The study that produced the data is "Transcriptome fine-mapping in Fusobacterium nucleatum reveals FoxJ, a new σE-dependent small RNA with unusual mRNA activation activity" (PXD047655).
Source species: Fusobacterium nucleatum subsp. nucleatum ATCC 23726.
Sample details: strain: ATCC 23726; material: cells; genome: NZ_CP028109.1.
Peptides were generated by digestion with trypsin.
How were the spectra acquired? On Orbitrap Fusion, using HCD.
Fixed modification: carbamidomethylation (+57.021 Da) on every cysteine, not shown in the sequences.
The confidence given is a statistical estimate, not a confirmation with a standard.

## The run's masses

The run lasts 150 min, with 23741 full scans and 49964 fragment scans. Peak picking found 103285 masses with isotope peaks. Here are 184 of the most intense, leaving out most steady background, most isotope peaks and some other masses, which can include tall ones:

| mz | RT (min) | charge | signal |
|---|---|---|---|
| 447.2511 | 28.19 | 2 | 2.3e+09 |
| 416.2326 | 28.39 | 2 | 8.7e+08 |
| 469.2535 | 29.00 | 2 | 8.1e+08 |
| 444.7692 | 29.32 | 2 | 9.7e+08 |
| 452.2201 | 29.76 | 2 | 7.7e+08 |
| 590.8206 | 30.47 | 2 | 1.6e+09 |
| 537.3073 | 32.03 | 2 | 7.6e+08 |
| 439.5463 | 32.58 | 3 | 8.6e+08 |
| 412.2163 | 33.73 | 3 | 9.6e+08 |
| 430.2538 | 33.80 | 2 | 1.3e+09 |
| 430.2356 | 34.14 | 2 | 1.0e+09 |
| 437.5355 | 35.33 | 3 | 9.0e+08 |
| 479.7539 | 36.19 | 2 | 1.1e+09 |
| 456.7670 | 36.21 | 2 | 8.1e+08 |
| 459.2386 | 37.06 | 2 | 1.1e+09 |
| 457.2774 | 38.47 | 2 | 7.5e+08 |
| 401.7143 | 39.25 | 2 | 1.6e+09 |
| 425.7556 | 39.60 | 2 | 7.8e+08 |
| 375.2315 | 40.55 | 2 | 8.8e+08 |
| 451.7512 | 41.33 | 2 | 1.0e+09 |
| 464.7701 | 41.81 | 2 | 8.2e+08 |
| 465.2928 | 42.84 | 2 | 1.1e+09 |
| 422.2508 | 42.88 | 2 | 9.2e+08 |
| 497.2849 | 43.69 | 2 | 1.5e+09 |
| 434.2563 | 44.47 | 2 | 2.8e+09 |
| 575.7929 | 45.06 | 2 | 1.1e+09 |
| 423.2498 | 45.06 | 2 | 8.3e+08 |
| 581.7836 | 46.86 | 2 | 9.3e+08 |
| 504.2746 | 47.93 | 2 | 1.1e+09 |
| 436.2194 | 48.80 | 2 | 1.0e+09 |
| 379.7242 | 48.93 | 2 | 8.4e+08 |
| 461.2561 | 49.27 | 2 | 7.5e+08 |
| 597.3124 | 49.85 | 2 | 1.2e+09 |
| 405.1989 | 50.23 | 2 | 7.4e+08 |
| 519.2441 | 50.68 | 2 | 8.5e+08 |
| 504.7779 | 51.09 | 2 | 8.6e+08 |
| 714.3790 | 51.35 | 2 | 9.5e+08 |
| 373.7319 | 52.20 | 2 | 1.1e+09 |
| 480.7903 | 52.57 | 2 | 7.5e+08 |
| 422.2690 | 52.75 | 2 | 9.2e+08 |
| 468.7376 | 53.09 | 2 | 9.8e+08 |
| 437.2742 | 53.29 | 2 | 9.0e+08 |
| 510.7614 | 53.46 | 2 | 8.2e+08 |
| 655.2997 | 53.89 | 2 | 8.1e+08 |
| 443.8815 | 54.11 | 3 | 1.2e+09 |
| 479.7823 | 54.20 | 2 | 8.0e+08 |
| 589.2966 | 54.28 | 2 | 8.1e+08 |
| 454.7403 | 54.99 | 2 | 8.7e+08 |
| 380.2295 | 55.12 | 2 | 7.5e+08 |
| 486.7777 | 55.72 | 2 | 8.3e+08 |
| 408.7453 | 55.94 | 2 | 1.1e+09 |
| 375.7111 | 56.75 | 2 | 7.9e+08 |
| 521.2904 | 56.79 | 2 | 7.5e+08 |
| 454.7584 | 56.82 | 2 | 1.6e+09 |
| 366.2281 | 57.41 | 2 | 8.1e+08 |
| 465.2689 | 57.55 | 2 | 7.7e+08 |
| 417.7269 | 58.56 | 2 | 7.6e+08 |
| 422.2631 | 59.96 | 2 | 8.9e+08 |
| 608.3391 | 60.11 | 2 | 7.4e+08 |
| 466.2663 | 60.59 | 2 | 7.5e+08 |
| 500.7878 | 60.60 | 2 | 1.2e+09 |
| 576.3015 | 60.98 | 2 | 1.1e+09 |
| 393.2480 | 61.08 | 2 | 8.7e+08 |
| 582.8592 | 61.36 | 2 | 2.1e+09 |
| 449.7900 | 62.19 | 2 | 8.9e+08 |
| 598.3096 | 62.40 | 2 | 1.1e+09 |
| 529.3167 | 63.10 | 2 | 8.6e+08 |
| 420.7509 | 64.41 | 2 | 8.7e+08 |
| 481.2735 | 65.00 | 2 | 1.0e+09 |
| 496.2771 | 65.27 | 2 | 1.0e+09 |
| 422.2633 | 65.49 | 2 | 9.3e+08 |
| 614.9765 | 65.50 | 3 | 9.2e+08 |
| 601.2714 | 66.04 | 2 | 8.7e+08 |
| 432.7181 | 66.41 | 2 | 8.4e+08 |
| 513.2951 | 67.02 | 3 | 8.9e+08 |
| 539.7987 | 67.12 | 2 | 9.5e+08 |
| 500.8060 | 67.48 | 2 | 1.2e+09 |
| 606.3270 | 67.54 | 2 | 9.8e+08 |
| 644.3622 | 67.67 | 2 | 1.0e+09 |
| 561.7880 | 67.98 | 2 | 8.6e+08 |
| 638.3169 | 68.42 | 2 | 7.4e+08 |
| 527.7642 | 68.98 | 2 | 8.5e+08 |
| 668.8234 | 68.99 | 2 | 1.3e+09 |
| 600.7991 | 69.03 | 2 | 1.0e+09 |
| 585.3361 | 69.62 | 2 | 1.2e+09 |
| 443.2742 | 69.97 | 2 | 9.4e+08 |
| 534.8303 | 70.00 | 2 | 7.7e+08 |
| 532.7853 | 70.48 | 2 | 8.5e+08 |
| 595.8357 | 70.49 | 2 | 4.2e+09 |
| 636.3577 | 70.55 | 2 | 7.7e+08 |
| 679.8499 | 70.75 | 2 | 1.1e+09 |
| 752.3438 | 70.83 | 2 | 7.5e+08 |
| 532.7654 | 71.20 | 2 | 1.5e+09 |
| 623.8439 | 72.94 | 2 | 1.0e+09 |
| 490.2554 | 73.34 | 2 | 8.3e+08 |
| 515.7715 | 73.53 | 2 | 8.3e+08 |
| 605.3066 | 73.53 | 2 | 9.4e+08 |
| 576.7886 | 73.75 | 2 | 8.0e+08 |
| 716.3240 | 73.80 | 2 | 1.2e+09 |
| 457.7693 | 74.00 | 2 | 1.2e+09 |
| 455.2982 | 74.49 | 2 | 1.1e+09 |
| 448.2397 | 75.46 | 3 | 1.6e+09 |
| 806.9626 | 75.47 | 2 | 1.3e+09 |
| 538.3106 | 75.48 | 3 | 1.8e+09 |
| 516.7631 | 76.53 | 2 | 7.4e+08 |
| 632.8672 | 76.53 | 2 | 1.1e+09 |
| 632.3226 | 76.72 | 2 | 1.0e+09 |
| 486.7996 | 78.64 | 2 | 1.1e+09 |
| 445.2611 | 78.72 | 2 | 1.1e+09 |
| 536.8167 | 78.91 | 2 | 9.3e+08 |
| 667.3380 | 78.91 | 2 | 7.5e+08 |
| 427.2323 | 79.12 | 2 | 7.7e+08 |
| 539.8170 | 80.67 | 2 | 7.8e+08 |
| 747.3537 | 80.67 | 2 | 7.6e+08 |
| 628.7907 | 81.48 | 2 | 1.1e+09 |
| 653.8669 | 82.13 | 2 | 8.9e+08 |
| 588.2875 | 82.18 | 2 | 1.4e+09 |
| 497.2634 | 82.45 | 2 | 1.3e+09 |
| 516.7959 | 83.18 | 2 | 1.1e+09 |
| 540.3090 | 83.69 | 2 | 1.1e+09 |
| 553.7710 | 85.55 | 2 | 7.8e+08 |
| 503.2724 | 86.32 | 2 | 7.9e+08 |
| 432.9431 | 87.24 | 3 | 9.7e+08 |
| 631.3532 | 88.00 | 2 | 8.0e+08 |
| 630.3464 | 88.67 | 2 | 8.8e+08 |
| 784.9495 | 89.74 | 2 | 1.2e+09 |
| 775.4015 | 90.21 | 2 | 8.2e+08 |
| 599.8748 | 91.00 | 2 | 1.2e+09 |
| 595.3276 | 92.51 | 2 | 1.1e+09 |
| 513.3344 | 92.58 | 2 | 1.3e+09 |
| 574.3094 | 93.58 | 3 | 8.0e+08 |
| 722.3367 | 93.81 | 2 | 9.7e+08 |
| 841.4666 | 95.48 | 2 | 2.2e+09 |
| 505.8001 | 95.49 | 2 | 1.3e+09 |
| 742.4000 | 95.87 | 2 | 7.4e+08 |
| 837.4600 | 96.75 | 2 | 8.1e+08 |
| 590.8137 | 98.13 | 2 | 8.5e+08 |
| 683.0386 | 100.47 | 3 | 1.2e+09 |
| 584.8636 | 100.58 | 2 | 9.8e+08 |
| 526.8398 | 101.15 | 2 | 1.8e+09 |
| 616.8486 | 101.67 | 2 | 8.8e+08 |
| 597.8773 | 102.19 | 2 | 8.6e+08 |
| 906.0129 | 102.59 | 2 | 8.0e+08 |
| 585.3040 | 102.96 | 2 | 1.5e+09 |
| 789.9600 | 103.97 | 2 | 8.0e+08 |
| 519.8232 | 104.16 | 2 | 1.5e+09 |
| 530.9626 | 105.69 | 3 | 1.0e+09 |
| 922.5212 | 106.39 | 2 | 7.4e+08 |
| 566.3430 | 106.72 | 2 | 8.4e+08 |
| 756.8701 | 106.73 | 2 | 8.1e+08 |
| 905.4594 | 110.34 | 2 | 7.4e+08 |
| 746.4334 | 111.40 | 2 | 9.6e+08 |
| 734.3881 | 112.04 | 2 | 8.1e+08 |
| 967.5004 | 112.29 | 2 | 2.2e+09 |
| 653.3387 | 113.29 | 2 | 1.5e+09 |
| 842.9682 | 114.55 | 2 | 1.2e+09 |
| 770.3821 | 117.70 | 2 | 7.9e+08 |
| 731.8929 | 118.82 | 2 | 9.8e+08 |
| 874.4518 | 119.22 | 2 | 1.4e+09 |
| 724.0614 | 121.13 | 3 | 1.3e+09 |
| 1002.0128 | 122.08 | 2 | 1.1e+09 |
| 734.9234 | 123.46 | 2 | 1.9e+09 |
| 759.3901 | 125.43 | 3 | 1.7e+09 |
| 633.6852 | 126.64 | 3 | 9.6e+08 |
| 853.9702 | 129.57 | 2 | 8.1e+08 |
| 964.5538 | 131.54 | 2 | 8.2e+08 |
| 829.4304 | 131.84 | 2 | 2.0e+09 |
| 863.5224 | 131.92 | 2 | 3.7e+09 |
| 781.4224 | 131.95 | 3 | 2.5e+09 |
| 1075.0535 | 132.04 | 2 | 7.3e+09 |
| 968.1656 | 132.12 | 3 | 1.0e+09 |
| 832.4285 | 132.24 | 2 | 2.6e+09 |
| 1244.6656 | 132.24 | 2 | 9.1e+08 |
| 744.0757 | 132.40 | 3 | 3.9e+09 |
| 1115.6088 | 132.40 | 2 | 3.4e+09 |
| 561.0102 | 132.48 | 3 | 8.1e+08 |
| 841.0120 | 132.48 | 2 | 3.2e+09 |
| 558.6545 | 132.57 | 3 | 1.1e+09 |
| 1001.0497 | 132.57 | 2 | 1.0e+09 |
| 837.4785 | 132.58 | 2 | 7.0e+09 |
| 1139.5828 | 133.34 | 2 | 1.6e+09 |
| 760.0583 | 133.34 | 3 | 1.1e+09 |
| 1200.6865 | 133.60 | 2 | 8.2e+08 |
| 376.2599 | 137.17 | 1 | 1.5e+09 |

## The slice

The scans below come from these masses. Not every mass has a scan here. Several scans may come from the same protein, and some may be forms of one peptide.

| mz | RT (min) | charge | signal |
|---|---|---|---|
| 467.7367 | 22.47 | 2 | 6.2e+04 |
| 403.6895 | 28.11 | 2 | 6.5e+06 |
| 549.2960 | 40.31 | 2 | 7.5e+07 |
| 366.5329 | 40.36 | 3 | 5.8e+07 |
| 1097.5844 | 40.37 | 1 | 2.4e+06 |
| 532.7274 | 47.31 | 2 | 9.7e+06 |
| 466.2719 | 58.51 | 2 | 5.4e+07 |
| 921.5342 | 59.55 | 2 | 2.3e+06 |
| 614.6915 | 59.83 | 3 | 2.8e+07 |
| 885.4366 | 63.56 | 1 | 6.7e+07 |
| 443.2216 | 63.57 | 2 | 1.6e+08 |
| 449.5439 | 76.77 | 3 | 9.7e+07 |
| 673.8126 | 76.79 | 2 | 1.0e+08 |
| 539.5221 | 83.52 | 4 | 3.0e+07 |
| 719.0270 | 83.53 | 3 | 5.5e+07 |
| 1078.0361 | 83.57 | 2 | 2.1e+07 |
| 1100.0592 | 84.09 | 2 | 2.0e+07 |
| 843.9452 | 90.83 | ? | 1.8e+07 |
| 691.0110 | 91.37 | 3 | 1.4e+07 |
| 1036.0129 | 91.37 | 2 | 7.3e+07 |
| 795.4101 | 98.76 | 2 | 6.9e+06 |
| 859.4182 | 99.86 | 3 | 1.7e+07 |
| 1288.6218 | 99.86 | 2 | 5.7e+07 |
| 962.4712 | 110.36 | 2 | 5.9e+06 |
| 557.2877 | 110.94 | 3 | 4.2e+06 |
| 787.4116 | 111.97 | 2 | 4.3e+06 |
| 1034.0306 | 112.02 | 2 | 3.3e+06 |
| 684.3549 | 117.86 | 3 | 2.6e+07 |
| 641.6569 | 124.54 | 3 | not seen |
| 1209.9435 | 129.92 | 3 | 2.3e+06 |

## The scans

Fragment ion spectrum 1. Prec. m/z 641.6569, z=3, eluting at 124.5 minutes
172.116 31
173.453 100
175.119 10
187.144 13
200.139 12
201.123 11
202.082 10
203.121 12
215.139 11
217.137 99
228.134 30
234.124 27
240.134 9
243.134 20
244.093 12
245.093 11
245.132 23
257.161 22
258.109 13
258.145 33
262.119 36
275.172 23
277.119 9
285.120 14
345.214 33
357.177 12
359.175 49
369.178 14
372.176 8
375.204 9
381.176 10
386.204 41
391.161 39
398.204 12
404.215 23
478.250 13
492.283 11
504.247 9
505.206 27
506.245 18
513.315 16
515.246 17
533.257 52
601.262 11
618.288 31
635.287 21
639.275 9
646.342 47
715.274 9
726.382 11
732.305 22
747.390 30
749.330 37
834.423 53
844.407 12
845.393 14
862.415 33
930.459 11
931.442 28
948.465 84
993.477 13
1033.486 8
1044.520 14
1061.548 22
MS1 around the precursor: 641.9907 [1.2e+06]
Sequences that fit:
1) MINFENILNSTLEEQK	0.99
Fragment assignments: 187.144 (internal TL-CO) | 200.139 (internal IN-CO) | 202.082 (internal NS) | 215.139 (internal TL) | 217.137 (a_2) | 228.134 (internal IN) | 234.124 (internal NF-CO) | 243.134 (internal LE) | 244.093 (internal EN) | 245.132 (b_2) | 257.161 (y_2-H2O) | 258.109 (internal EQ) | 258.145 (y_2-NH3) | 262.119 (internal NF) | 275.172 (y_2) | 277.119 (internal FE) | 357.177 (internal ENI) | 359.175 (b_3) | 372.176 (internal LEE) | 375.204 (internal INF) | 386.204 (y_3-H2O) | 391.161 (internal NFE) | 404.215 (y_3) | 478.250 (a_4) | 504.247 (internal INFE) | 505.206 (internal NFEN) | 506.245 (b_4) | 515.246 (y_4-H2O) | 533.257 (y_4) | 635.287 (b_5) | 646.342 (y_5) | 732.305 (b_6-NH3) | 747.390 (y_6) | 749.330 (b_6) | 834.423 (y_7) | 844.407 (b_7-H2O) | 845.393 (b_7-NH3) | 862.415 (b_7) | 930.459 (y_8-H2O) | 931.442 (y_8-NH3) | 948.465 (y_8) | 1044.520 (y_9-NH3) | 1061.548 (y_9)

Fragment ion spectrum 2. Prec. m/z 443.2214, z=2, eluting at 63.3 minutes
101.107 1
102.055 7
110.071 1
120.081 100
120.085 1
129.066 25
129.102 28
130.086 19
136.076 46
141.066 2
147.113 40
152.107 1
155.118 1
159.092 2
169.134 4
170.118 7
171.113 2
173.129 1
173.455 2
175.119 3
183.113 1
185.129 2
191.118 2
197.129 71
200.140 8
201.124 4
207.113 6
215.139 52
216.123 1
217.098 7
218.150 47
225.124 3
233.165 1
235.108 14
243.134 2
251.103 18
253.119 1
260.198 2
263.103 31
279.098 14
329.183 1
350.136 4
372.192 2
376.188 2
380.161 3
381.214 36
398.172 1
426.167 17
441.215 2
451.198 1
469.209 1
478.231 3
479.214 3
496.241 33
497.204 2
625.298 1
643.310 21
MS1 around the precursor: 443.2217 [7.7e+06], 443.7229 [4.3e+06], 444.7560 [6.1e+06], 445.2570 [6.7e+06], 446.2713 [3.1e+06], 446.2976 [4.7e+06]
Sequences that fit:
1) EIFDYAK	0.99
Fragment assignments: 101.107 (immonium K) | 102.055 (a_1) | 120.081 (immonium F) | 129.102 (y_1-H2O) | 130.086 (y_1-NH3) | 136.076 (immonium Y) | 147.113 (y_1) | 200.140 (y_2-H2O) | 201.124 (y_2-NH3) | 207.113 (internal YA-CO) | 215.139 (a_2) | 218.150 (y_2) | 225.124 (b_2-H2O) | 235.108 (internal YA) | 243.134 (b_2) | 251.103 (internal DY-CO) | 263.103 (internal FD) | 279.098 (internal DY) | 350.136 (internal DYA) | 372.192 (b_3-H2O) | 376.188 (internal IFD) | 381.214 (y_3) | 426.167 (internal FDY) | 478.231 (y_4-H2O) | 479.214 (y_4-NH3) | 496.241 (y_4) | 497.204 (internal FDYA) | 625.298 (y_5-H2O) | 643.310 (y_5)

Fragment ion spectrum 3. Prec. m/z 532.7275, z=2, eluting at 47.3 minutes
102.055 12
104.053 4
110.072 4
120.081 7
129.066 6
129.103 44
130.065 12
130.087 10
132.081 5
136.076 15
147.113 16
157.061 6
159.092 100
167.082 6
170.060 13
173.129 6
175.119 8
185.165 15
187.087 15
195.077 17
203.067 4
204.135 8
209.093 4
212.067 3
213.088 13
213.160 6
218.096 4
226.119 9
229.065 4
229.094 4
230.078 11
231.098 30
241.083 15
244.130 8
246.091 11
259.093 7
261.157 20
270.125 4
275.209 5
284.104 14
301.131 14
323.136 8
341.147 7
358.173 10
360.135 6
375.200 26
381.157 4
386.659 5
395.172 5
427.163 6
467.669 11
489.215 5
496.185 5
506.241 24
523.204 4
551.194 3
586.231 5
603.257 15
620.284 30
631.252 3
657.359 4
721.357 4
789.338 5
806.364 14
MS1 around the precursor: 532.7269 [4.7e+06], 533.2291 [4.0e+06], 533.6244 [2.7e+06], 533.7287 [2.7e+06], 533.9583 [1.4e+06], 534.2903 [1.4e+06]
Sequences that fit:
1) EEWNMNNK	0.99
Fragment assignments: 102.055 (a_1) | 104.053 (immonium M) | 129.103 (y_1-H2O) | 130.087 (y_1-NH3) | 147.113 (y_1) | 159.092 (immonium W) | 218.096 (internal NM-CO) | 229.094 (internal NN) | 231.098 (a_2) | 241.083 (b_2-H2O) | 244.130 (y_2-NH3) | 246.091 (internal NM) | 259.093 (b_2) | 261.157 (y_2) | 301.131 (internal WN) | 358.173 (y_3-NH3) | 360.135 (internal NMN) | 375.200 (y_3) | 395.172 (y_6-NH3^2+) | 427.163 (b_3-H2O) | 489.215 (y_4-NH3) | 506.241 (y_4) | 603.257 (y_5-NH3) | 620.284 (y_5) | 789.338 (y_6-NH3) | 806.364 (y_6)

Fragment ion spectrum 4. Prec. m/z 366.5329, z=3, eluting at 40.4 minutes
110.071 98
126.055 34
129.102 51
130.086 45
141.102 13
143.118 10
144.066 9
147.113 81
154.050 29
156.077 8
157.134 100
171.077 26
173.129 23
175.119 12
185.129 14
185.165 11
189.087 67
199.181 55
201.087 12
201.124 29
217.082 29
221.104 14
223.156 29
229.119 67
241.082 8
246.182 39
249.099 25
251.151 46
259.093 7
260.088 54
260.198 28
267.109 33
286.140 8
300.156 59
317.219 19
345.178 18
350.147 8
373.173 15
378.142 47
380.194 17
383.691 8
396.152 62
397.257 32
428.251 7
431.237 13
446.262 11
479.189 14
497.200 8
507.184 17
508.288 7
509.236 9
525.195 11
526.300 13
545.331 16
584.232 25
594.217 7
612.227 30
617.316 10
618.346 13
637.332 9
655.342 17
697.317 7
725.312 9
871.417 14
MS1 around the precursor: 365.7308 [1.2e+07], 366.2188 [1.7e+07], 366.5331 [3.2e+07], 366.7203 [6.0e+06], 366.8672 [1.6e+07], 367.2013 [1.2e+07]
Sequences that fit:
1) IISEEEHLK	0.99
Fragment assignments: 110.071 (immonium H) | 129.102 (y_1-H2O) | 130.086 (y_1-NH3) | 147.113 (y_1) | 199.181 (a_2) | 260.198 (y_2) | 378.142 (internal EEH-H2O) | 380.194 (internal EHL) | 383.691 (y_6-H2O^2+) | 396.152 (internal EEH) | 397.257 (y_3) | 508.288 (y_4-H2O) | 509.236 (internal EEHL) | 525.195 (internal EEEH) | 526.300 (y_4) | 637.332 (y_5-H2O) | 655.342 (y_5) | 871.417 (y_7)

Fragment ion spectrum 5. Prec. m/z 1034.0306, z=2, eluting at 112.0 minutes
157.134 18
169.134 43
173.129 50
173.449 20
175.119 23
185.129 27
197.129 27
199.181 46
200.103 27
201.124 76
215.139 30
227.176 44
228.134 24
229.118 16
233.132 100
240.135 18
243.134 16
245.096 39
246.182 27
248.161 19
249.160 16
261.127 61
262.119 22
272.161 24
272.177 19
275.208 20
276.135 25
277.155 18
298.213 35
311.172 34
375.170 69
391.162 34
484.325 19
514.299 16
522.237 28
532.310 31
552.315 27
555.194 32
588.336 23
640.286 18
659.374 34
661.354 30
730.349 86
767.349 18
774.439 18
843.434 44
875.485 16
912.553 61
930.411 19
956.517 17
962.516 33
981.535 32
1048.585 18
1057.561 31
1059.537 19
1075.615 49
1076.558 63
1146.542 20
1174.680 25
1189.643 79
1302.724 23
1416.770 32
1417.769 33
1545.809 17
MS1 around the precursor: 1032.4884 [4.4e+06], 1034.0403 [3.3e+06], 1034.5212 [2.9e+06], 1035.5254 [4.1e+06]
Sequences that fit:
1) M(+15.99)INFENILNSTLEEQKK	0.99
Fragment assignments: 197.129 (b_2-CH4SO) | 233.132 (a_2) | 261.127 (b_2) | 275.208 (y_2) | 311.172 (b_3-CH4SO) | 375.170 (b_3) | 391.162 (internal NFE) | 514.299 (y_4-H2O) | 522.237 (b_4) | 532.310 (y_4) | 661.354 (y_5) | 774.439 (y_6) | 875.485 (y_7) | 962.516 (y_8) | 1059.537 (y_9-NH3) | 1076.558 (y_9) | 1189.643 (y_10) | 1302.724 (y_11) | 1416.770 (y_12) | 1417.769 (y_12 M+1) | 1545.809 (y_13)

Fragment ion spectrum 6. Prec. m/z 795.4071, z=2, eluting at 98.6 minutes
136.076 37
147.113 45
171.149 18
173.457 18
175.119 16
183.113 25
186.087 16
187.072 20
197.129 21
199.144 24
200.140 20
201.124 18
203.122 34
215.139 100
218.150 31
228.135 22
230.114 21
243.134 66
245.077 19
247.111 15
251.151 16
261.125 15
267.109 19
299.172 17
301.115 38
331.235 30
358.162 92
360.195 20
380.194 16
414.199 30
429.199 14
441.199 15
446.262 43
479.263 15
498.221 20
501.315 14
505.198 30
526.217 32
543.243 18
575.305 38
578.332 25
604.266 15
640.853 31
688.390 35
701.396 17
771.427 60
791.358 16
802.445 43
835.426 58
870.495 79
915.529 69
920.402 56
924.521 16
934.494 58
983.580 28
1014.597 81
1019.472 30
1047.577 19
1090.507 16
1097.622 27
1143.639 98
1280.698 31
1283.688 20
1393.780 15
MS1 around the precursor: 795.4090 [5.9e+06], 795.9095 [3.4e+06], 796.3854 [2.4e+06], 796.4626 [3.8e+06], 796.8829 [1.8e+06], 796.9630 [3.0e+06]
Sequences that fit:
1) LEDANLVM(+15.99)IEDLAK	0.99
Fragment assignments: 147.113 (y_1) | 200.140 (y_2-H2O) | 201.124 (y_2-NH3) | 215.139 (a_2) | 218.150 (y_2) | 243.134 (b_2) | 299.172 (internal ANL) | 301.115 (internal DAN) | 331.235 (y_3) | 358.162 (b_3) | 360.195 (internal LVM(+15.99)) | 414.199 (internal DANL) | 429.199 (b_4) | 446.262 (y_4) | 505.198 (internal M(+15.99)IED) | 526.217 (b_5-NH3) | 543.243 (b_5) | 575.305 (y_5) | 688.390 (y_6) | 771.427 (y_7-CH4SO) | 835.426 (y_7) | 870.495 (y_8-CH4SO) | 934.494 (y_8) | 983.580 (y_9-CH4SO) | 1047.577 (y_9) | 1097.622 (y_10-CH4SO) | 1283.688 (y_12-CH4SO)

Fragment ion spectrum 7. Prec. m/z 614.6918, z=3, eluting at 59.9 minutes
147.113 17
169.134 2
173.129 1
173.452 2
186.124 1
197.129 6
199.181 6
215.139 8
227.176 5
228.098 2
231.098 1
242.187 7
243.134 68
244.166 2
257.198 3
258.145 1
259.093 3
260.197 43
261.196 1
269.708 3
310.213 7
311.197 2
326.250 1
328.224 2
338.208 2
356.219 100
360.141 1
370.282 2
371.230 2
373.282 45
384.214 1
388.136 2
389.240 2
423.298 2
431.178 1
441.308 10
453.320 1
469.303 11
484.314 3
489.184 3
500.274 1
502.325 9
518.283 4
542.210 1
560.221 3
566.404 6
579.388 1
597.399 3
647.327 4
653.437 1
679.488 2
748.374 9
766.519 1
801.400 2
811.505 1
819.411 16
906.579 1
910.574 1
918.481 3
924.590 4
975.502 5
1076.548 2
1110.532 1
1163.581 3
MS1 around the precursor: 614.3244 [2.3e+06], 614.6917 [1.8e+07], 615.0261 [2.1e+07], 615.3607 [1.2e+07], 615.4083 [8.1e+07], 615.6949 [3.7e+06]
Sequences that fit:
1) KKPVIISTGVATEEEIK	0.99
Fragment assignments: 147.113 (y_1) | 242.187 (y_2-H2O) | 257.198 (b_2) | 258.145 (internal TGV) | 260.197 (y_2) | 310.213 (internal PVI) | 360.141 (internal TEE) | 371.230 (y_3-H2O) | 388.136 (internal EEE) | 389.240 (y_3) | 423.298 (internal PVII) | 431.178 (internal ATEE) | 453.320 (b_4) | 489.184 (internal TEEE) | 500.274 (y_4-H2O) | 518.283 (y_4) | 566.404 (b_5) | 647.327 (y_5) | 679.488 (b_6) | 748.374 (y_6) | 766.519 (b_7) | 801.400 (y_7-H2O) | 819.411 (y_7) | 906.579 (b_9-H2O) | 918.481 (y_8) | 924.590 (b_9) | 975.502 (y_9) | 1076.548 (y_10) | 1163.581 (y_11)

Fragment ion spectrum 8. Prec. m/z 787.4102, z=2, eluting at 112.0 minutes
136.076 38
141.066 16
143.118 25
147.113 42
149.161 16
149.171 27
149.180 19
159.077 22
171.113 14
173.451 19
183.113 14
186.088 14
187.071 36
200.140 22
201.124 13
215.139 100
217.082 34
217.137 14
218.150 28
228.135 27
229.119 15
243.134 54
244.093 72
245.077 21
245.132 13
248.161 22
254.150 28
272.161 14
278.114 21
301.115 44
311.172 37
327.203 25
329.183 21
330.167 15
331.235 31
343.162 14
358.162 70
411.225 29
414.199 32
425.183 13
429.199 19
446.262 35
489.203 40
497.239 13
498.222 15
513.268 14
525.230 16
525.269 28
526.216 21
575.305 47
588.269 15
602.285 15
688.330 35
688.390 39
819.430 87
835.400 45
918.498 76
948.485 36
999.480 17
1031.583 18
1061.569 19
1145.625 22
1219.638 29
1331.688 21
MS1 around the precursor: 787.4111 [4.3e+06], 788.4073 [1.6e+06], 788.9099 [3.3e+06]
Relative to scan 6, the neutral mass is about 15.99 Da lighter. Shared peaks include that scan's b_3, b_4, y_1, y_2, y_3, y_4, y_5 and y_6. Shifted by that mass: that scan's y_7 to 819.430, y_8 to 918.498, y_9 to 1031.583.
Sequences that fit:
1) LEDANLVMIEDLAK	0.99
Fragment assignments: 147.113 (y_1) | 186.088 (internal AN) | 200.140 (y_2-H2O) | 201.124 (y_2-NH3) | 215.139 (a_2) | 217.082 (internal ED-CO) | 217.137 (internal MI-CO) | 218.150 (y_2) | 228.135 (internal NL) | 229.119 (internal DL) | 243.134 (b_2) | 245.077 (internal ED) | 245.132 (internal MI) | 301.115 (internal DAN) | 327.203 (internal NLV) | 330.167 (a_3) | 331.235 (y_3) | 358.162 (b_3) | 429.199 (b_4) | 446.262 (y_4) | 489.203 (internal MIED) | 525.230 (b_5-H2O) | 526.216 (b_5-NH3) | 575.305 (y_5) | 688.390 (y_6) | 819.430 (y_7) | 918.498 (y_8) | 1031.583 (y_9) | 1145.625 (y_10) | 1331.688 (y_12)
Probable second peptide in the scan: ADGLGTLLFYNYTK/2 at m/z 788.41, with 187.071 (b_2) | 244.093 (b_3) | 248.161 (y_2) | 411.225 (y_3) | 414.199 (b_5) | 525.269 (y_4) | 688.330 (y_5) | 835.400 (y_6) | 948.485 (y_7) | 1061.569 (y_8) | 1219.638 (y_10)

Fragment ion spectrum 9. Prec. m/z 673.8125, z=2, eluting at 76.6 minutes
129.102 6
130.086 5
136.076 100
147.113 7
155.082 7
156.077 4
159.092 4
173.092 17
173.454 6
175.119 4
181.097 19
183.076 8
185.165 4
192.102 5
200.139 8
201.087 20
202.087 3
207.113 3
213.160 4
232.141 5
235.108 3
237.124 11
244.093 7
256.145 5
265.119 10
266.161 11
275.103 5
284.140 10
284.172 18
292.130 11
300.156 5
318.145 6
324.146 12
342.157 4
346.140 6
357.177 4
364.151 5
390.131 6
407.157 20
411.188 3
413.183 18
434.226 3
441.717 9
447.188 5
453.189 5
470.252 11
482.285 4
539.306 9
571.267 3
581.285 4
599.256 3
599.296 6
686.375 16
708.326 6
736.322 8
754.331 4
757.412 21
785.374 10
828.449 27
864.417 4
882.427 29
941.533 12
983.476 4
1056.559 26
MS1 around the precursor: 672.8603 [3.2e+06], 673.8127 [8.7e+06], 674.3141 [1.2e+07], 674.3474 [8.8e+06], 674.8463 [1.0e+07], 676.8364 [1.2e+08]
Sequences that fit:
1) EAYTPWEWHK	0.99
Fragment assignments: 129.102 (y_1-H2O) | 130.086 (y_1-NH3) | 136.076 (immonium Y) | 147.113 (y_1) | 159.092 (immonium W) | 173.092 (a_2) | 183.076 (b_2-H2O) | 201.087 (b_2) | 207.113 (internal AY-CO) | 235.108 (internal AY) | 237.124 (internal YT-CO) | 256.145 (internal PW-CO) | 265.119 (internal YT) | 266.161 (y_2-H2O) | 284.140 (internal PW) | 284.172 (y_2) | 324.146 (internal WH) | 346.140 (b_3-H2O) | 364.151 (b_3) | 413.183 (internal PWE) | 441.717 (y_6^2+) | 447.188 (b_4-H2O) | 453.189 (internal EWH) | 470.252 (y_3) | 581.285 (y_4-H2O) | 599.296 (y_4) | 736.322 (internal PWEWH) | 785.374 (y_5) | 864.417 (y_6-H2O) | 882.427 (y_6) | 983.476 (y_7)
Probable second peptide in the scan: YQDLAAFGHIGR/2 at m/z 674.35, with 175.119 (y_1) | 232.141 (y_2) | 292.130 (b_2) | 407.157 (b_3) | 482.285 (y_4) | 539.306 (y_5) | 686.375 (y_6) | 757.412 (y_7) | 828.449 (y_8) | 941.533 (y_9) | 1056.559 (y_10)

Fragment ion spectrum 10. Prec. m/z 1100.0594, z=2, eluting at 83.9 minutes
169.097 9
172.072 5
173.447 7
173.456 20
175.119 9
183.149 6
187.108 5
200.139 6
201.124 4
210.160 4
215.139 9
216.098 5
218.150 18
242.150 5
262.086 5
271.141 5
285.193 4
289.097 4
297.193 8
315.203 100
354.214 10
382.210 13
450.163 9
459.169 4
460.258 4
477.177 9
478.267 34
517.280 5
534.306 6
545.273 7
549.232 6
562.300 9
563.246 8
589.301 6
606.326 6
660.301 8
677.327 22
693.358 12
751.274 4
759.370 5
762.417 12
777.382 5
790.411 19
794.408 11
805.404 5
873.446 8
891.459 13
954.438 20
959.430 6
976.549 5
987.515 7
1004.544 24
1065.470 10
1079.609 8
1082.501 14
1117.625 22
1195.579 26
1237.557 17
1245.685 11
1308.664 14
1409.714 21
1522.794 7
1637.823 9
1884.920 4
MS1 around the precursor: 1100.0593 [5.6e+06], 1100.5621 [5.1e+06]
Sequences that fit:
1) KVGNYDITLLQCTSQYPAK	0.99
Fragment assignments: 169.097 (internal PA) | 172.072 (internal GN) | 200.139 (y_2-H2O) | 201.124 (y_2-NH3) | 210.160 (b_2-H2O) | 215.139 (internal IT) | 216.098 (internal SQ) | 218.150 (y_2) | 242.150 (internal LQ) | 262.086 (internal CT) | 271.141 (internal VGN) | 285.193 (b_3) | 289.097 (internal QC) | 297.193 (y_3-H2O) | 315.203 (y_3) | 382.210 (b_4-NH3) | 450.163 (internal GNYD) | 460.258 (y_4-H2O) | 477.177 (internal QCTS) | 478.267 (y_4) | 534.306 (a_5) | 545.273 (b_5-NH3) | 562.300 (b_5) | 589.301 (y_5-NH3) | 606.326 (y_5) | 660.301 (b_6-NH3) | 677.327 (b_6) | 693.358 (y_6) | 762.417 (a_7) | 777.382 (y_7-NH3) | 790.411 (b_7) | 794.408 (y_7) | 873.446 (b_8-H2O) | 891.459 (b_8) | 954.438 (y_8) | 976.549 (a_9) | 987.515 (b_9-NH3) | 1004.544 (b_9) | 1065.470 (y_9-NH3) | 1082.501 (y_9) | 1117.625 (b_10) | 1195.579 (y_10) | 1245.685 (b_11) | 1308.664 (y_11) | 1409.714 (y_12) | 1522.794 (y_13) | 1637.823 (y_14) | 1884.920 (b_16)

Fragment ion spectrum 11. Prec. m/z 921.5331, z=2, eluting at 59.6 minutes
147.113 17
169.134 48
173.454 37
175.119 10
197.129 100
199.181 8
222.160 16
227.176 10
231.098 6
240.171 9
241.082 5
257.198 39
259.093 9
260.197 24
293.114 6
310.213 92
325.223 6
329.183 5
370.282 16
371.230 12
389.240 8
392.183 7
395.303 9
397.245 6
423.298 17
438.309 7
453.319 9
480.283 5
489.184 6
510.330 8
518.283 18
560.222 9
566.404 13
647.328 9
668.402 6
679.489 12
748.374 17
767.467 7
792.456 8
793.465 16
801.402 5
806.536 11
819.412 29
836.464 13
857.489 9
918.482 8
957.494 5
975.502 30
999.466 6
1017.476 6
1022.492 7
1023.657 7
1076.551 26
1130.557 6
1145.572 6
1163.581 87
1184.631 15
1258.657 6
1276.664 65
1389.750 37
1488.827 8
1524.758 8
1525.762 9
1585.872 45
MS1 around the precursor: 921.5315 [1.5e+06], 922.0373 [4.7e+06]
Same neutral mass as scan 7, at another charge and at about the same time. The peaks in common include scan 7's y_4, y_5, y_6, y_7, y_8, y_9, y_10 and y_11.
Sequences that fit:
1) KKPVIISTGVATEEEIK	0.99
Fragment assignments: 147.113 (y_1) | 169.134 (internal PV-CO) | 197.129 (internal PV) | 199.181 (internal II-CO) | 227.176 (internal II) | 231.098 (internal TE) | 240.171 (b_2-NH3) | 241.082 (internal EE-H2O) | 257.198 (b_2) | 259.093 (internal EE) | 260.197 (y_2) | 310.213 (internal PVI) | 325.223 (internal KPV) | 329.183 (internal TGVA) | 371.230 (y_3-H2O) | 389.240 (y_3) | 423.298 (internal PVII) | 438.309 (internal KPVI) | 453.319 (b_4) | 489.184 (internal TEEE) | 510.330 (internal PVIIS) | 518.283 (y_4) | 566.404 (b_5) | 647.328 (y_5) | 679.489 (b_6) | 748.374 (y_6) | 801.402 (y_7-H2O) | 819.412 (y_7) | 857.489 (y_16^2+) | 918.482 (y_8) | 957.494 (y_9-H2O) | 975.502 (y_9) | 1023.657 (b_10) | 1076.551 (y_10) | 1145.572 (y_11-H2O) | 1163.581 (y_11) | 1258.657 (y_12-H2O) | 1276.664 (y_12) | 1389.750 (y_13) | 1488.827 (y_14) | 1585.872 (y_15)

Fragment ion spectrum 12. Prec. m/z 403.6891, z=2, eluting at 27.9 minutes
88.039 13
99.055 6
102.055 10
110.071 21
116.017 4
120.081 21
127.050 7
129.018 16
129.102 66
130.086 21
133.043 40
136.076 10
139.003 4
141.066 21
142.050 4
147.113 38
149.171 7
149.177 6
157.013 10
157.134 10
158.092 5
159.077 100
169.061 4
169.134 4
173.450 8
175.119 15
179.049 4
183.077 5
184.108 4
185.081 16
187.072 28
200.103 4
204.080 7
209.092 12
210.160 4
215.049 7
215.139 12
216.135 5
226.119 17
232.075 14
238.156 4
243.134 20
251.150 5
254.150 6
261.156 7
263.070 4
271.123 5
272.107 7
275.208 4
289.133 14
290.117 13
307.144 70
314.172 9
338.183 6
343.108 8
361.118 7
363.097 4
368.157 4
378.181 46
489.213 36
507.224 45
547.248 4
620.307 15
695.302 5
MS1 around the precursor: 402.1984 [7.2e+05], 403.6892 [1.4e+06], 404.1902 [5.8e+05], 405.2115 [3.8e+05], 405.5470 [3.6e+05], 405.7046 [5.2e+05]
Sequences that fit:
1) DAIEACK	0.99
Fragment assignments: 88.039 (a_1) | 102.055 (immonium E) | 129.102 (y_1-H2O) | 130.086 (y_1-NH3) | 133.043 (immonium C(cam)) | 147.113 (y_1) | 159.077 (a_2) | 169.061 (b_2-H2O) | 187.072 (b_2) | 204.080 (internal AC-CO) | 215.139 (internal IE-CO) | 232.075 (internal AC) | 243.134 (internal IE) | 289.133 (y_2-H2O) | 290.117 (y_2-NH3) | 307.144 (y_2) | 314.172 (internal AIE) | 343.108 (internal EAC-H2O) | 361.118 (internal EAC) | 378.181 (y_3) | 489.213 (y_4-H2O) | 507.224 (y_4) | 620.307 (y_5)

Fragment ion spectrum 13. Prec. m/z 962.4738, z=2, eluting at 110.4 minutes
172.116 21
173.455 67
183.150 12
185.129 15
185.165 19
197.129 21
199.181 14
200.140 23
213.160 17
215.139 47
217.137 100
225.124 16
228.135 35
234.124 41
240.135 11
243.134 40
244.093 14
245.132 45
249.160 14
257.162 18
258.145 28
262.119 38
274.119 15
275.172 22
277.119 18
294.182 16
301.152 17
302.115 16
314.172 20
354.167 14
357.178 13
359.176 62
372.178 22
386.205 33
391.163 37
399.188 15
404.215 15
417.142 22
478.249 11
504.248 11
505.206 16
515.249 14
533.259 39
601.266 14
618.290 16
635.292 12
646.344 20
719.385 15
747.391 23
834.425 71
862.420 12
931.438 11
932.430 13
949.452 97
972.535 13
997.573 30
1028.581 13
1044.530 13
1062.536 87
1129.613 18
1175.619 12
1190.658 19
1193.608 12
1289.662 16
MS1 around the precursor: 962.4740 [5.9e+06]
Relative to scan 1, the neutral mass is about 0.98 Da heavier. The peaks in common include that scan's b_5, b_7, y_2, y_3, y_4, y_5, y_6 and y_7. Shifted by that mass: scan 1's y_8 to 949.452, y_9 to 1062.536.
Sequences that fit:
1) MINFENILN(+0.98)STLEEQK	0.99
Fragment assignments: 197.129 (internal TL-H2O) | 200.140 (internal IN-CO) | 215.139 (internal TL) | 217.137 (a_2) | 225.124 (internal LE-H2O) | 228.135 (internal IN) | 234.124 (internal NF-CO) | 243.134 (internal LE) | 244.093 (internal EN) | 245.132 (b_2) | 257.162 (y_2-H2O) | 258.145 (y_2-NH3) | 262.119 (internal NF) | 275.172 (y_2) | 277.119 (internal FE) | 354.167 (internal LEE-H2O) | 357.178 (internal ENI) | 359.176 (b_3) | 372.178 (internal LEE) | 386.205 (y_3-H2O) | 391.163 (internal NFE) | 404.215 (y_3) | 504.248 (internal INFE) | 505.206 (internal NFEN) | 515.249 (y_4-H2O) | 533.259 (y_4) | 635.292 (b_5) | 646.344 (y_5) | 747.391 (y_6) | 834.425 (y_7) | 862.420 (b_7) | 931.438 (y_8-H2O) | 932.430 (y_8-NH3) | 949.452 (y_8) | 1044.530 (y_9-H2O) | 1062.536 (y_9) | 1175.619 (y_10) | 1289.662 (y_11)

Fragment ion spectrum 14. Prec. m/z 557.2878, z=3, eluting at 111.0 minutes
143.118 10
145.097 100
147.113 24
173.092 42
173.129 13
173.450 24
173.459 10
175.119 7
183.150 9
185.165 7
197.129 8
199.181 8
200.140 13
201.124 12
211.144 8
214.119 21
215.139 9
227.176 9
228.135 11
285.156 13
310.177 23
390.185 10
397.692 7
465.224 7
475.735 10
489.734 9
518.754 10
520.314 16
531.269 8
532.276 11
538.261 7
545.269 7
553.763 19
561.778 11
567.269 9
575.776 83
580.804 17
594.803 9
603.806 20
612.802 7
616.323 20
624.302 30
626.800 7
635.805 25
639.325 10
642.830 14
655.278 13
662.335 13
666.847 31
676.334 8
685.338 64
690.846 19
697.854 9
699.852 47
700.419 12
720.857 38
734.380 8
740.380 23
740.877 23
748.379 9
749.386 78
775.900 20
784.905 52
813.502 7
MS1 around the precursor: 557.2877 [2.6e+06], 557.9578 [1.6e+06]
Sequences that fit:
1) TAVNLLESLGNPIYK with a calcium ion in place of two protons (+37.947 Da); the site is not settled	0.90
Fragment assignments: 145.097 (a_2) | 147.113 (y_1) | 173.092 (b_2) | 285.156 (internal AVN) | 310.177 (y_2) | 520.314 (y_4) | 642.830 (y_11^2+) | 690.846 (y_12-H2O^2+) | 699.852 (y_12^2+) | 740.380 (y_13-H2O^2+) | 740.877 (y_13-NH3^2+) | 749.386 (y_13^2+) | 775.900 (y_14-H2O^2+) | 784.905 (y_14^2+)

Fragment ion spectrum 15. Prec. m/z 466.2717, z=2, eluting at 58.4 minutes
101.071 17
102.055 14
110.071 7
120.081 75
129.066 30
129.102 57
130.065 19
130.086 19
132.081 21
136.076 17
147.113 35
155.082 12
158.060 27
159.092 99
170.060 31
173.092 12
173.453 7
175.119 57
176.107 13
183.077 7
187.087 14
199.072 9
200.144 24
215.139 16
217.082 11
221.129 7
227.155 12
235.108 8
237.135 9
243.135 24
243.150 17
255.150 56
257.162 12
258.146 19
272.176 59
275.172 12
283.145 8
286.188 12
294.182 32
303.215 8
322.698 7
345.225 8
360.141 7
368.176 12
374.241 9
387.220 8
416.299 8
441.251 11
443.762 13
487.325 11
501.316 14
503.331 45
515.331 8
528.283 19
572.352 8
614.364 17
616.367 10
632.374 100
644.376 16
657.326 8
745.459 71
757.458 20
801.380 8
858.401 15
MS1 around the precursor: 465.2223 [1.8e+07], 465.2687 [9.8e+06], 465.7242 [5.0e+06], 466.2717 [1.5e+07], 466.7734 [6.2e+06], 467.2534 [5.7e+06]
Sequences that fit:
1) WLESLKR	0.99
Fragment assignments: 102.055 (immonium E) | 159.092 (immonium W) | 175.119 (y_1) | 272.176 (a_2) | 286.188 (y_2-NH3) | 303.215 (y_2) | 416.299 (y_3) | 503.331 (y_4) | 614.364 (y_5-H2O) | 632.374 (y_5) | 745.459 (y_6)
Probable second peptide in the scan: AGGSESFFK/2 at m/z 465.22, with 129.066 (b_2) | 147.113 (y_1) | 294.182 (y_2) | 441.251 (y_3) | 528.283 (y_4) | 657.326 (y_5) | 801.380 (y_7) | 858.401 (y_8)

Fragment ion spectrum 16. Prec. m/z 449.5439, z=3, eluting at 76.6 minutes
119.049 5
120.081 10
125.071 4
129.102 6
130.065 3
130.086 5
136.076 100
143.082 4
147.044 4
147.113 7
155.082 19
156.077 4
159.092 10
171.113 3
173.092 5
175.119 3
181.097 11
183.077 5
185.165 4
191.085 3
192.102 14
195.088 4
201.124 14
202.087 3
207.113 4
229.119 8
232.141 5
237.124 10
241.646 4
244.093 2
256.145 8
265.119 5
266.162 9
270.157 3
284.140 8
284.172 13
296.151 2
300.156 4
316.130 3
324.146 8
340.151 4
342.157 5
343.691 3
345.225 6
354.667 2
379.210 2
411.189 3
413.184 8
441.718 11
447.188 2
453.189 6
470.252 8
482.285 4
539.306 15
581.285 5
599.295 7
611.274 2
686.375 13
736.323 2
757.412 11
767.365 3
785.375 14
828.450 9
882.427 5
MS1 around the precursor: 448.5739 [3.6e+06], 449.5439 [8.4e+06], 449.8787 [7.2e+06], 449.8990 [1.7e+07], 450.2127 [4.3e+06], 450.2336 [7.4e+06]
Same neutral mass as scan 9, at another charge and at about the same time. Recurring here: that scan's y_1, y_2, y_3, y_4, y_5, y_6 and y_6^2+.
Sequences that fit:
1) EAYTPWEWHK	0.99
Fragment assignments: 129.102 (y_1-H2O) | 130.086 (y_1-NH3) | 136.076 (immonium Y) | 147.113 (y_1) | 159.092 (immonium W) | 173.092 (a_2) | 183.077 (b_2-H2O) | 237.124 (internal YT-CO) | 256.145 (internal PW-CO) | 265.119 (internal YT) | 266.162 (y_2-H2O) | 284.140 (internal PW) | 284.172 (y_2) | 296.151 (internal WH-CO) | 316.130 (internal WE) | 324.146 (internal WH) | 413.184 (internal PWE) | 441.718 (y_6^2+) | 447.188 (b_4-H2O) | 453.189 (internal EWH) | 470.252 (y_3) | 581.285 (y_4-H2O) | 599.295 (y_4) | 736.323 (internal PWEWH) | 767.365 (y_5-H2O) | 785.375 (y_5) | 882.427 (y_6)
Probable second peptide in the scan: YQDLAAFGHIGR/3 at m/z 449.90, with 175.119 (y_1) | 232.141 (y_2) | 345.225 (y_3) | 482.285 (y_4) | 539.306 (y_5) | 686.375 (y_6) | 757.412 (y_7) | 828.450 (y_8)

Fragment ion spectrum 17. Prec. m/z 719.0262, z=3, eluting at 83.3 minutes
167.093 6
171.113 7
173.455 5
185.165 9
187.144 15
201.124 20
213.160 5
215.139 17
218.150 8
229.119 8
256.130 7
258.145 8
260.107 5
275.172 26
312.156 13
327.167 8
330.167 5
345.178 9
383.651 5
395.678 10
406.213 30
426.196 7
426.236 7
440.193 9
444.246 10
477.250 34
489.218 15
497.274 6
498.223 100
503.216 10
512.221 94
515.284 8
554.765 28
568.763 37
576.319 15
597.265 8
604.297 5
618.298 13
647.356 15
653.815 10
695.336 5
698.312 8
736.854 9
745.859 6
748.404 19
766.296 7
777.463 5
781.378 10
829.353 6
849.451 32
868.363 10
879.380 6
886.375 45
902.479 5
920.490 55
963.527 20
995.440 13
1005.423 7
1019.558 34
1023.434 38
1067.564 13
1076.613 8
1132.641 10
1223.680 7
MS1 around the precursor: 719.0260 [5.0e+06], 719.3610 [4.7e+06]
Sequences that fit:
1) SGLSDHTMGHLVATTAVAMGAK	0.99
Fragment assignments: 171.113 (internal GL) | 185.165 (internal LV-CO) | 201.124 (y_2-NH3) | 213.160 (internal LV) | 218.150 (y_2) | 258.145 (b_3) | 260.107 (internal AMG) | 275.172 (y_3) | 327.167 (b_4-H2O) | 345.178 (b_4) | 406.213 (y_4) | 477.250 (y_5) | 503.216 (b_10-H2O^2+) | 512.221 (b_10^2+) | 568.763 (b_11^2+) | 576.319 (y_6) | 597.265 (b_6) | 618.298 (b_12^2+) | 647.356 (y_7) | 653.815 (b_13^2+) | 695.336 (b_14-H2O^2+) | 698.312 (b_7) | 745.859 (b_15-H2O^2+) | 748.404 (y_8) | 781.378 (b_16-H2O^2+) | 829.353 (b_8) | 849.451 (y_9) | 868.363 (b_9-H2O) | 886.375 (b_9) | 902.479 (y_10-H2O) | 920.490 (y_10) | 995.440 (a_10) | 1005.423 (b_10-H2O) | 1019.558 (y_11) | 1023.434 (b_10) | 1132.641 (y_12)

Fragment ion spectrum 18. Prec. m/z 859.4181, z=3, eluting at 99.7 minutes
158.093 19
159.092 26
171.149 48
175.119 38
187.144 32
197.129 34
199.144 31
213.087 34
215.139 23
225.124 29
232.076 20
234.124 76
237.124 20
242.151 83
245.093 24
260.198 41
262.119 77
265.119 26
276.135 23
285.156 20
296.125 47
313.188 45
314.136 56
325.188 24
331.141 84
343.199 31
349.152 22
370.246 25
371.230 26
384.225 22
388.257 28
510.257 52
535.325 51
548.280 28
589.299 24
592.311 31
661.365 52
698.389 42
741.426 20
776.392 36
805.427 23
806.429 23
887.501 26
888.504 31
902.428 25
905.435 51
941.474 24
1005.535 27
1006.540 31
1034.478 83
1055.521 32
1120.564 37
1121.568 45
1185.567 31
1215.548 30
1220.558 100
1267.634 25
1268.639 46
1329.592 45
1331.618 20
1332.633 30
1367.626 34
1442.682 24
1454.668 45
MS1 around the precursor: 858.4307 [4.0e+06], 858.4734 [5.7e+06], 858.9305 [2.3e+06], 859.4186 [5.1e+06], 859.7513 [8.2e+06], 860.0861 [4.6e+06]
Sequences that fit:
1) IQTYTPDTLTLNCNNEYFQIK	0.99
Fragment assignments: 225.124 (b_2-NH3) | 242.151 (b_2) | 260.198 (y_2) | 296.125 (internal TPD-H2O) | 314.136 (internal TPD) | 325.188 (b_3-H2O) | 343.199 (b_3) | 370.246 (y_3-H2O) | 371.230 (y_3-NH3) | 388.257 (y_3) | 535.325 (y_4) | 589.299 (b_5-H2O) | 698.389 (y_5) | 902.428 (b_8-H2O) | 941.474 (y_7) | 1055.521 (y_8) | 1215.548 (y_9) | 1329.592 (y_10) | 1442.682 (y_11)
Probable second peptide in the scan: NFSFWEEDINTSAR/2 at m/z 858.39, with 175.119 (y_1) | 262.119 (b_2) | 349.152 (b_3) | 548.280 (y_5) | 661.365 (y_6) | 776.392 (y_7) | 905.435 (y_8) | 1034.478 (y_9) | 1220.558 (y_10) | 1367.626 (y_11) | 1454.668 (y_12)

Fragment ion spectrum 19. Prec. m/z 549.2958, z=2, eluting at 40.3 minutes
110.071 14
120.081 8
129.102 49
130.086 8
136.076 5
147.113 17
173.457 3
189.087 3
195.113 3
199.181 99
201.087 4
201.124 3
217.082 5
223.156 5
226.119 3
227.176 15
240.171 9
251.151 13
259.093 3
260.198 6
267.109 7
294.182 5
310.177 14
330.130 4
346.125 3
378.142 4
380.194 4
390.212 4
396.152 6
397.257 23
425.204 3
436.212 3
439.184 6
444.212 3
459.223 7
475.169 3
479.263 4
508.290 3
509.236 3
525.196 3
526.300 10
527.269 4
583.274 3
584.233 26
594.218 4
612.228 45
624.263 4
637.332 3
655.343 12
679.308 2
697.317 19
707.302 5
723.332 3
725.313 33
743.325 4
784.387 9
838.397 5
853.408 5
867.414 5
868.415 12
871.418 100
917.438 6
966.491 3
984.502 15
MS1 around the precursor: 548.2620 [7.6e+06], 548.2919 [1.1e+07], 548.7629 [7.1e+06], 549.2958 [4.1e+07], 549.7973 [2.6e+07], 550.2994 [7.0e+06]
Same neutral mass as scan 4, at another charge and at about the same time. Recurring here: that scan's y_1, y_2, y_3, y_4, y_5 and y_7.
Sequences that fit:
1) IISEEEHLK	0.99
Fragment assignments: 110.071 (immonium H) | 129.102 (y_1-H2O) | 130.086 (y_1-NH3) | 147.113 (y_1) | 189.087 (internal SE-CO) | 199.181 (a_2) | 201.124 (internal IS) | 217.082 (internal SE) | 223.156 (internal HL-CO) | 227.176 (b_2) | 251.151 (internal HL) | 259.093 (internal EE) | 260.198 (y_2) | 267.109 (internal EH) | 346.125 (internal SEE) | 378.142 (internal EEH-H2O) | 380.194 (internal EHL) | 396.152 (internal EEH) | 397.257 (y_3) | 436.212 (y_7^2+) | 475.169 (internal SEEE) | 508.290 (y_4-H2O) | 509.236 (internal EEHL) | 525.196 (internal EEEH) | 526.300 (y_4) | 637.332 (y_5-H2O) | 655.343 (y_5) | 784.387 (y_6) | 838.397 (b_7) | 853.408 (y_7-H2O) | 871.418 (y_7) | 966.491 (y_8-H2O) | 984.502 (y_8)

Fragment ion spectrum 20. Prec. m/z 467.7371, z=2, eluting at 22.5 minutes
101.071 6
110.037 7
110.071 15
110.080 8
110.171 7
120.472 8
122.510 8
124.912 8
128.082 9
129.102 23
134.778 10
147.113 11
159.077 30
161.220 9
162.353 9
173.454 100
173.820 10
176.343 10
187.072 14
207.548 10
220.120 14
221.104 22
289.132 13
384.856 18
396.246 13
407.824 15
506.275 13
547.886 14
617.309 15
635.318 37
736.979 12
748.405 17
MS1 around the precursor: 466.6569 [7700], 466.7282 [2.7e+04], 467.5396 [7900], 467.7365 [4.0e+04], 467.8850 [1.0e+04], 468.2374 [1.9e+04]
Relative to scan 12, the neutral mass is about 128.10 Da heavier. Shared peaks include that scan's b_2 and y_1. Moved by the same mass: that scan's y_3 to 506.275 (y_4 here), y_4 to 635.318 (y_5 here), y_5 to 748.405 (y_6 here).
Sequences that fit:
1) DAIEACKK	0.98
Fragment assignments: 129.102 (y_1-H2O) | 147.113 (y_1) | 159.077 (a_2) | 187.072 (b_2) | 506.275 (y_4) | 617.309 (y_5-H2O) | 635.318 (y_5) | 748.405 (y_6)

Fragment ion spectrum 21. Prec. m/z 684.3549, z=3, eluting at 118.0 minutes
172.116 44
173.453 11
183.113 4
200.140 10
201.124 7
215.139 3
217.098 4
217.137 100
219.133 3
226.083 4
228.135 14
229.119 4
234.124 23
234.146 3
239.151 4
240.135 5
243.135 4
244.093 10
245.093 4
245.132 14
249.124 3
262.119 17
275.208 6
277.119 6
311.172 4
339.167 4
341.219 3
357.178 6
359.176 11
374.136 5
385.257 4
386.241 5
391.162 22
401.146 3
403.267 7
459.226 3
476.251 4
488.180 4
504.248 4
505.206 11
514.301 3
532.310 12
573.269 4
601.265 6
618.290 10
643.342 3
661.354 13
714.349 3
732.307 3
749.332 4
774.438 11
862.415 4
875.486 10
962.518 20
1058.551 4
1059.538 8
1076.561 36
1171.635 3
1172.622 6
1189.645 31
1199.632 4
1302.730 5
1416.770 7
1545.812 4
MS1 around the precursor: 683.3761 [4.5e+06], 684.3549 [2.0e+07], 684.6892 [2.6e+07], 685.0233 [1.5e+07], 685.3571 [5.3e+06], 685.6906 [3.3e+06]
Relative to scan 5, the neutral mass is about 16.00 Da lighter. Shared peaks include scan 5's y_6, y_7, y_8, y_9, y_10, y_11, y_12 and y_13. Shifted by that mass: scan 5's b_3 to 359.176.
Sequences that fit:
1) MINFENILNSTLEEQKK	0.99
Fragment assignments: 200.140 (internal IN-CO) | 215.139 (internal TL) | 217.137 (a_2) | 226.083 (internal EN-H2O) | 228.135 (internal IN) | 234.124 (internal NF-CO) | 243.135 (internal LE) | 244.093 (internal EN) | 245.132 (b_2) | 249.124 (internal FE-CO) | 262.119 (internal NF) | 275.208 (y_2) | 277.119 (internal FE) | 339.167 (internal ENI-H2O) | 341.219 (internal NIL) | 357.178 (internal ENI) | 359.176 (b_3) | 385.257 (y_3-H2O) | 386.241 (y_3-NH3) | 391.162 (internal NFE) | 403.267 (y_3) | 504.248 (internal INFE) | 505.206 (internal NFEN) | 514.301 (y_4-H2O) | 532.310 (y_4) | 643.342 (y_5-H2O) | 661.354 (y_5) | 732.307 (b_6-NH3) | 749.332 (b_6) | 774.438 (y_6) | 862.415 (b_7) | 875.486 (y_7) | 962.518 (y_8) | 1058.551 (y_9-H2O) | 1059.538 (y_9-NH3) | 1076.561 (y_9) | 1171.635 (y_10-H2O) | 1172.622 (y_10-NH3) | 1189.645 (y_10) | 1302.730 (y_11) | 1416.770 (y_12) | 1545.812 (y_13)

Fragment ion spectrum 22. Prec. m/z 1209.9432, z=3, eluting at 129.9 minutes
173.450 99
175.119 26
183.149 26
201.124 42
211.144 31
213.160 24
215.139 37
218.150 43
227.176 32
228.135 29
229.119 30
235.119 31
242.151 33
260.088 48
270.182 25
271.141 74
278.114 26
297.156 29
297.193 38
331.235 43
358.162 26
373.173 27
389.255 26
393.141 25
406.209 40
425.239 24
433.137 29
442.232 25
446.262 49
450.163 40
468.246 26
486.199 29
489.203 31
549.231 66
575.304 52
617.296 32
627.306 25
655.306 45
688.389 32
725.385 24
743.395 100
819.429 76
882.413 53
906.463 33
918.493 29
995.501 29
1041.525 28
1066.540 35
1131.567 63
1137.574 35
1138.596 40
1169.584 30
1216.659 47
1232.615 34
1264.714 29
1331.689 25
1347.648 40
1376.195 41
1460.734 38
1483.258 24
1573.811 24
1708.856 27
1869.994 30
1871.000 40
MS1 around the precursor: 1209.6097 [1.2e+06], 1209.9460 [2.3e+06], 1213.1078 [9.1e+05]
Sequences that fit:
1) VGNYDITLLQ(+0.98)CTSQYPAKLEDANLVMIEDLAK via the M+1 peak	0.45
2) VGNYDITLLQCTSQ(+0.98)YPAKLEDANLVMIEDLAK via the M+1 peak	0.30
3) VGNYDITLLQCTSQYPAKLEDANLVMIEDLAK via the M+2 peak	0.10
Fragment assignments (top candidate): 201.124 (y_2-NH3) | 218.150 (y_2) | 271.141 (b_3) | 297.193 (internal PAK) | 331.235 (y_3) | 358.162 (internal LED) | 393.141 (internal NYD) | 446.262 (y_4) | 450.163 (internal GNYD) | 489.203 (internal MIED) | 549.231 (b_5) | 575.304 (y_5) | 688.389 (y_6) | 819.429 (y_7) | 918.493 (y_8) | 1216.659 (y_11) | 1331.689 (y_12) | 1376.195 (y_24^2+) | 1460.734 (y_13) | 1483.258 (y_26^2+) | 1573.811 (y_14) | 1869.994 (y_17) | 1871.000 (y_17 M+1)

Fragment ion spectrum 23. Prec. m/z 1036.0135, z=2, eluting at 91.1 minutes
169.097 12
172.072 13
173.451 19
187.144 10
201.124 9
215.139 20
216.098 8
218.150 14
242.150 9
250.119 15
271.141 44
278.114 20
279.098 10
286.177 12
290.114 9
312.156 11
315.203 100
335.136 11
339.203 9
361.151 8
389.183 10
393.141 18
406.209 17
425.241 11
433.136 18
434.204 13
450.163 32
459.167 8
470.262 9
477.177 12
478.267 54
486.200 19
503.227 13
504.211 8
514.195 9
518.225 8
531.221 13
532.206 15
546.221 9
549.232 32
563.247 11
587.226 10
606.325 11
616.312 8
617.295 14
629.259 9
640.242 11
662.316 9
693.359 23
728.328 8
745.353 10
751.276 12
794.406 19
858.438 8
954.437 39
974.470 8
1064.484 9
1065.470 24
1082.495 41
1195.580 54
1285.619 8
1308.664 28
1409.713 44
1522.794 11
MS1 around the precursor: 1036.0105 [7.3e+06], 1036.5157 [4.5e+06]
Relative to scan 10, the neutral mass is about 128.09 Da lighter. The peaks in common include scan 10's y_6, y_7, y_8, y_9, y_10, y_11, y_12 and y_13. Moved by the same mass: scan 10's b_5 to 434.204 (b_4 here), b_6 to 549.232 (b_5 here), b_7 to 662.316 (b_6 here).
Sequences that fit:
1) VGNYDITLLQCTSQYPAK	0.99
Fragment assignments: 169.097 (internal PA) | 172.072 (internal GN) | 187.144 (internal IT-CO) | 201.124 (y_2-NH3) | 215.139 (internal IT) | 216.098 (internal SQ) | 218.150 (y_2) | 242.150 (internal LQ) | 250.119 (internal NY-CO) | 271.141 (b_3) | 278.114 (internal NY) | 279.098 (internal YD) | 315.203 (y_3) | 335.136 (internal GNY) | 389.183 (internal QYP) | 393.141 (internal NYD) | 406.209 (a_4) | 434.204 (b_4) | 450.163 (internal GNYD) | 477.177 (internal QCTS) | 478.267 (y_4) | 503.227 (internal LQCT) | 531.221 (b_5-H2O) | 532.206 (b_5-NH3) | 549.232 (b_5) | 606.325 (y_5) | 662.316 (b_6) | 693.359 (y_6) | 745.353 (b_7-H2O) | 794.406 (y_7) | 858.438 (b_8-H2O) | 954.437 (y_8) | 1064.484 (y_9-H2O) | 1065.470 (y_9-NH3) | 1082.495 (y_9) | 1195.580 (y_10) | 1308.664 (y_11) | 1409.713 (y_12) | 1522.794 (y_13)

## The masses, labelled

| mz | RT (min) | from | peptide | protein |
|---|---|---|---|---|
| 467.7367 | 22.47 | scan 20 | DAIEACKK | pseI |
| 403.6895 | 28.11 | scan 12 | DAIEACK | pseI |
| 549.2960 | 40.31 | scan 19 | IISEEEHLK | pseI |
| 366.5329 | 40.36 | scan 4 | IISEEEHLK | pseI |
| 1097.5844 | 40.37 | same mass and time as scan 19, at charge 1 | IISEEEHLK | pseI |
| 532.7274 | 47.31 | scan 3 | EEWNMNNK | pseI |
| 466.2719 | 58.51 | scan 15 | WLESLKR | pseI |
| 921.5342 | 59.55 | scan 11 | KKPVIISTGVATEEEIK | pseI |
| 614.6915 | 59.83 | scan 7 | KKPVIISTGVATEEEIK | pseI |
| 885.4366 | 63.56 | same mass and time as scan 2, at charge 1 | EIFDYAK | pseI |
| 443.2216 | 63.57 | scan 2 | EIFDYAK | pseI |
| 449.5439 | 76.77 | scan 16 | EAYTPWEWHK | pseI |
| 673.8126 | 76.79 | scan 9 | EAYTPWEWHK | pseI |
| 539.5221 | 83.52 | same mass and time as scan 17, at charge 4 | SGLSDHTMGHLVATTAVAMGAK | pseI |
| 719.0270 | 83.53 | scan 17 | SGLSDHTMGHLVATTAVAMGAK | pseI |
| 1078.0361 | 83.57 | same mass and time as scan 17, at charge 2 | SGLSDHTMGHLVATTAVAMGAK | pseI |
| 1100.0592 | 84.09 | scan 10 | KVGNYDITLLQCTSQYPAK | pseI |
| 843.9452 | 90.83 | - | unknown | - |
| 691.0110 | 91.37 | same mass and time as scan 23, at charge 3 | VGNYDITLLQCTSQYPAK | pseI |
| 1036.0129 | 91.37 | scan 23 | VGNYDITLLQCTSQYPAK | pseI |
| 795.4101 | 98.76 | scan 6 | LEDANLVM(+15.99)IEDLAK | pseI |
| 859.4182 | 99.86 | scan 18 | IQTYTPDTLTLNCNNEYFQIK | pseI |
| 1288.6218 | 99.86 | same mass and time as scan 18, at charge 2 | IQTYTPDTLTLNCNNEYFQIK | pseI |
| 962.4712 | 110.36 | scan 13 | MINFENILN(+0.98)STLEEQK | pseI |
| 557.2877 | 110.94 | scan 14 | TAVNLLESLGNPIYK with a calcium ion in place of two protons (+37.947 Da) (unlocalised) | pseI |
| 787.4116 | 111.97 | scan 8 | LEDANLVMIEDLAK | pseI |
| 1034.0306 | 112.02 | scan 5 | M(+15.99)INFENILNSTLEEQKK | pseI |
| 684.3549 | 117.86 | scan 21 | MINFENILNSTLEEQKK | pseI |
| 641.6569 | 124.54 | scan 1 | MINFENILNSTLEEQK | pseI |
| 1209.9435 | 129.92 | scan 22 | VGNYDITLLQ(+0.98)CTSQYPAKLEDANLVMIEDLAK via the M+1 peak (uncertain) | pseI |

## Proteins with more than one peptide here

- Scans 1, 2, 3, 4, 5, 6, 7, 8, 9, 10, 11, 12, 13, 14, 15, 16, 17, 18, 19, 20, 21, 22 and 23: 17 peptides of Pseudaminic acid synthase (pseI, D5RFF8). These scans cover residues 1-17, 36-51, 163-170, 205-225, 241-257, 271-285, 304-360 and 366-387 of its 508 residues.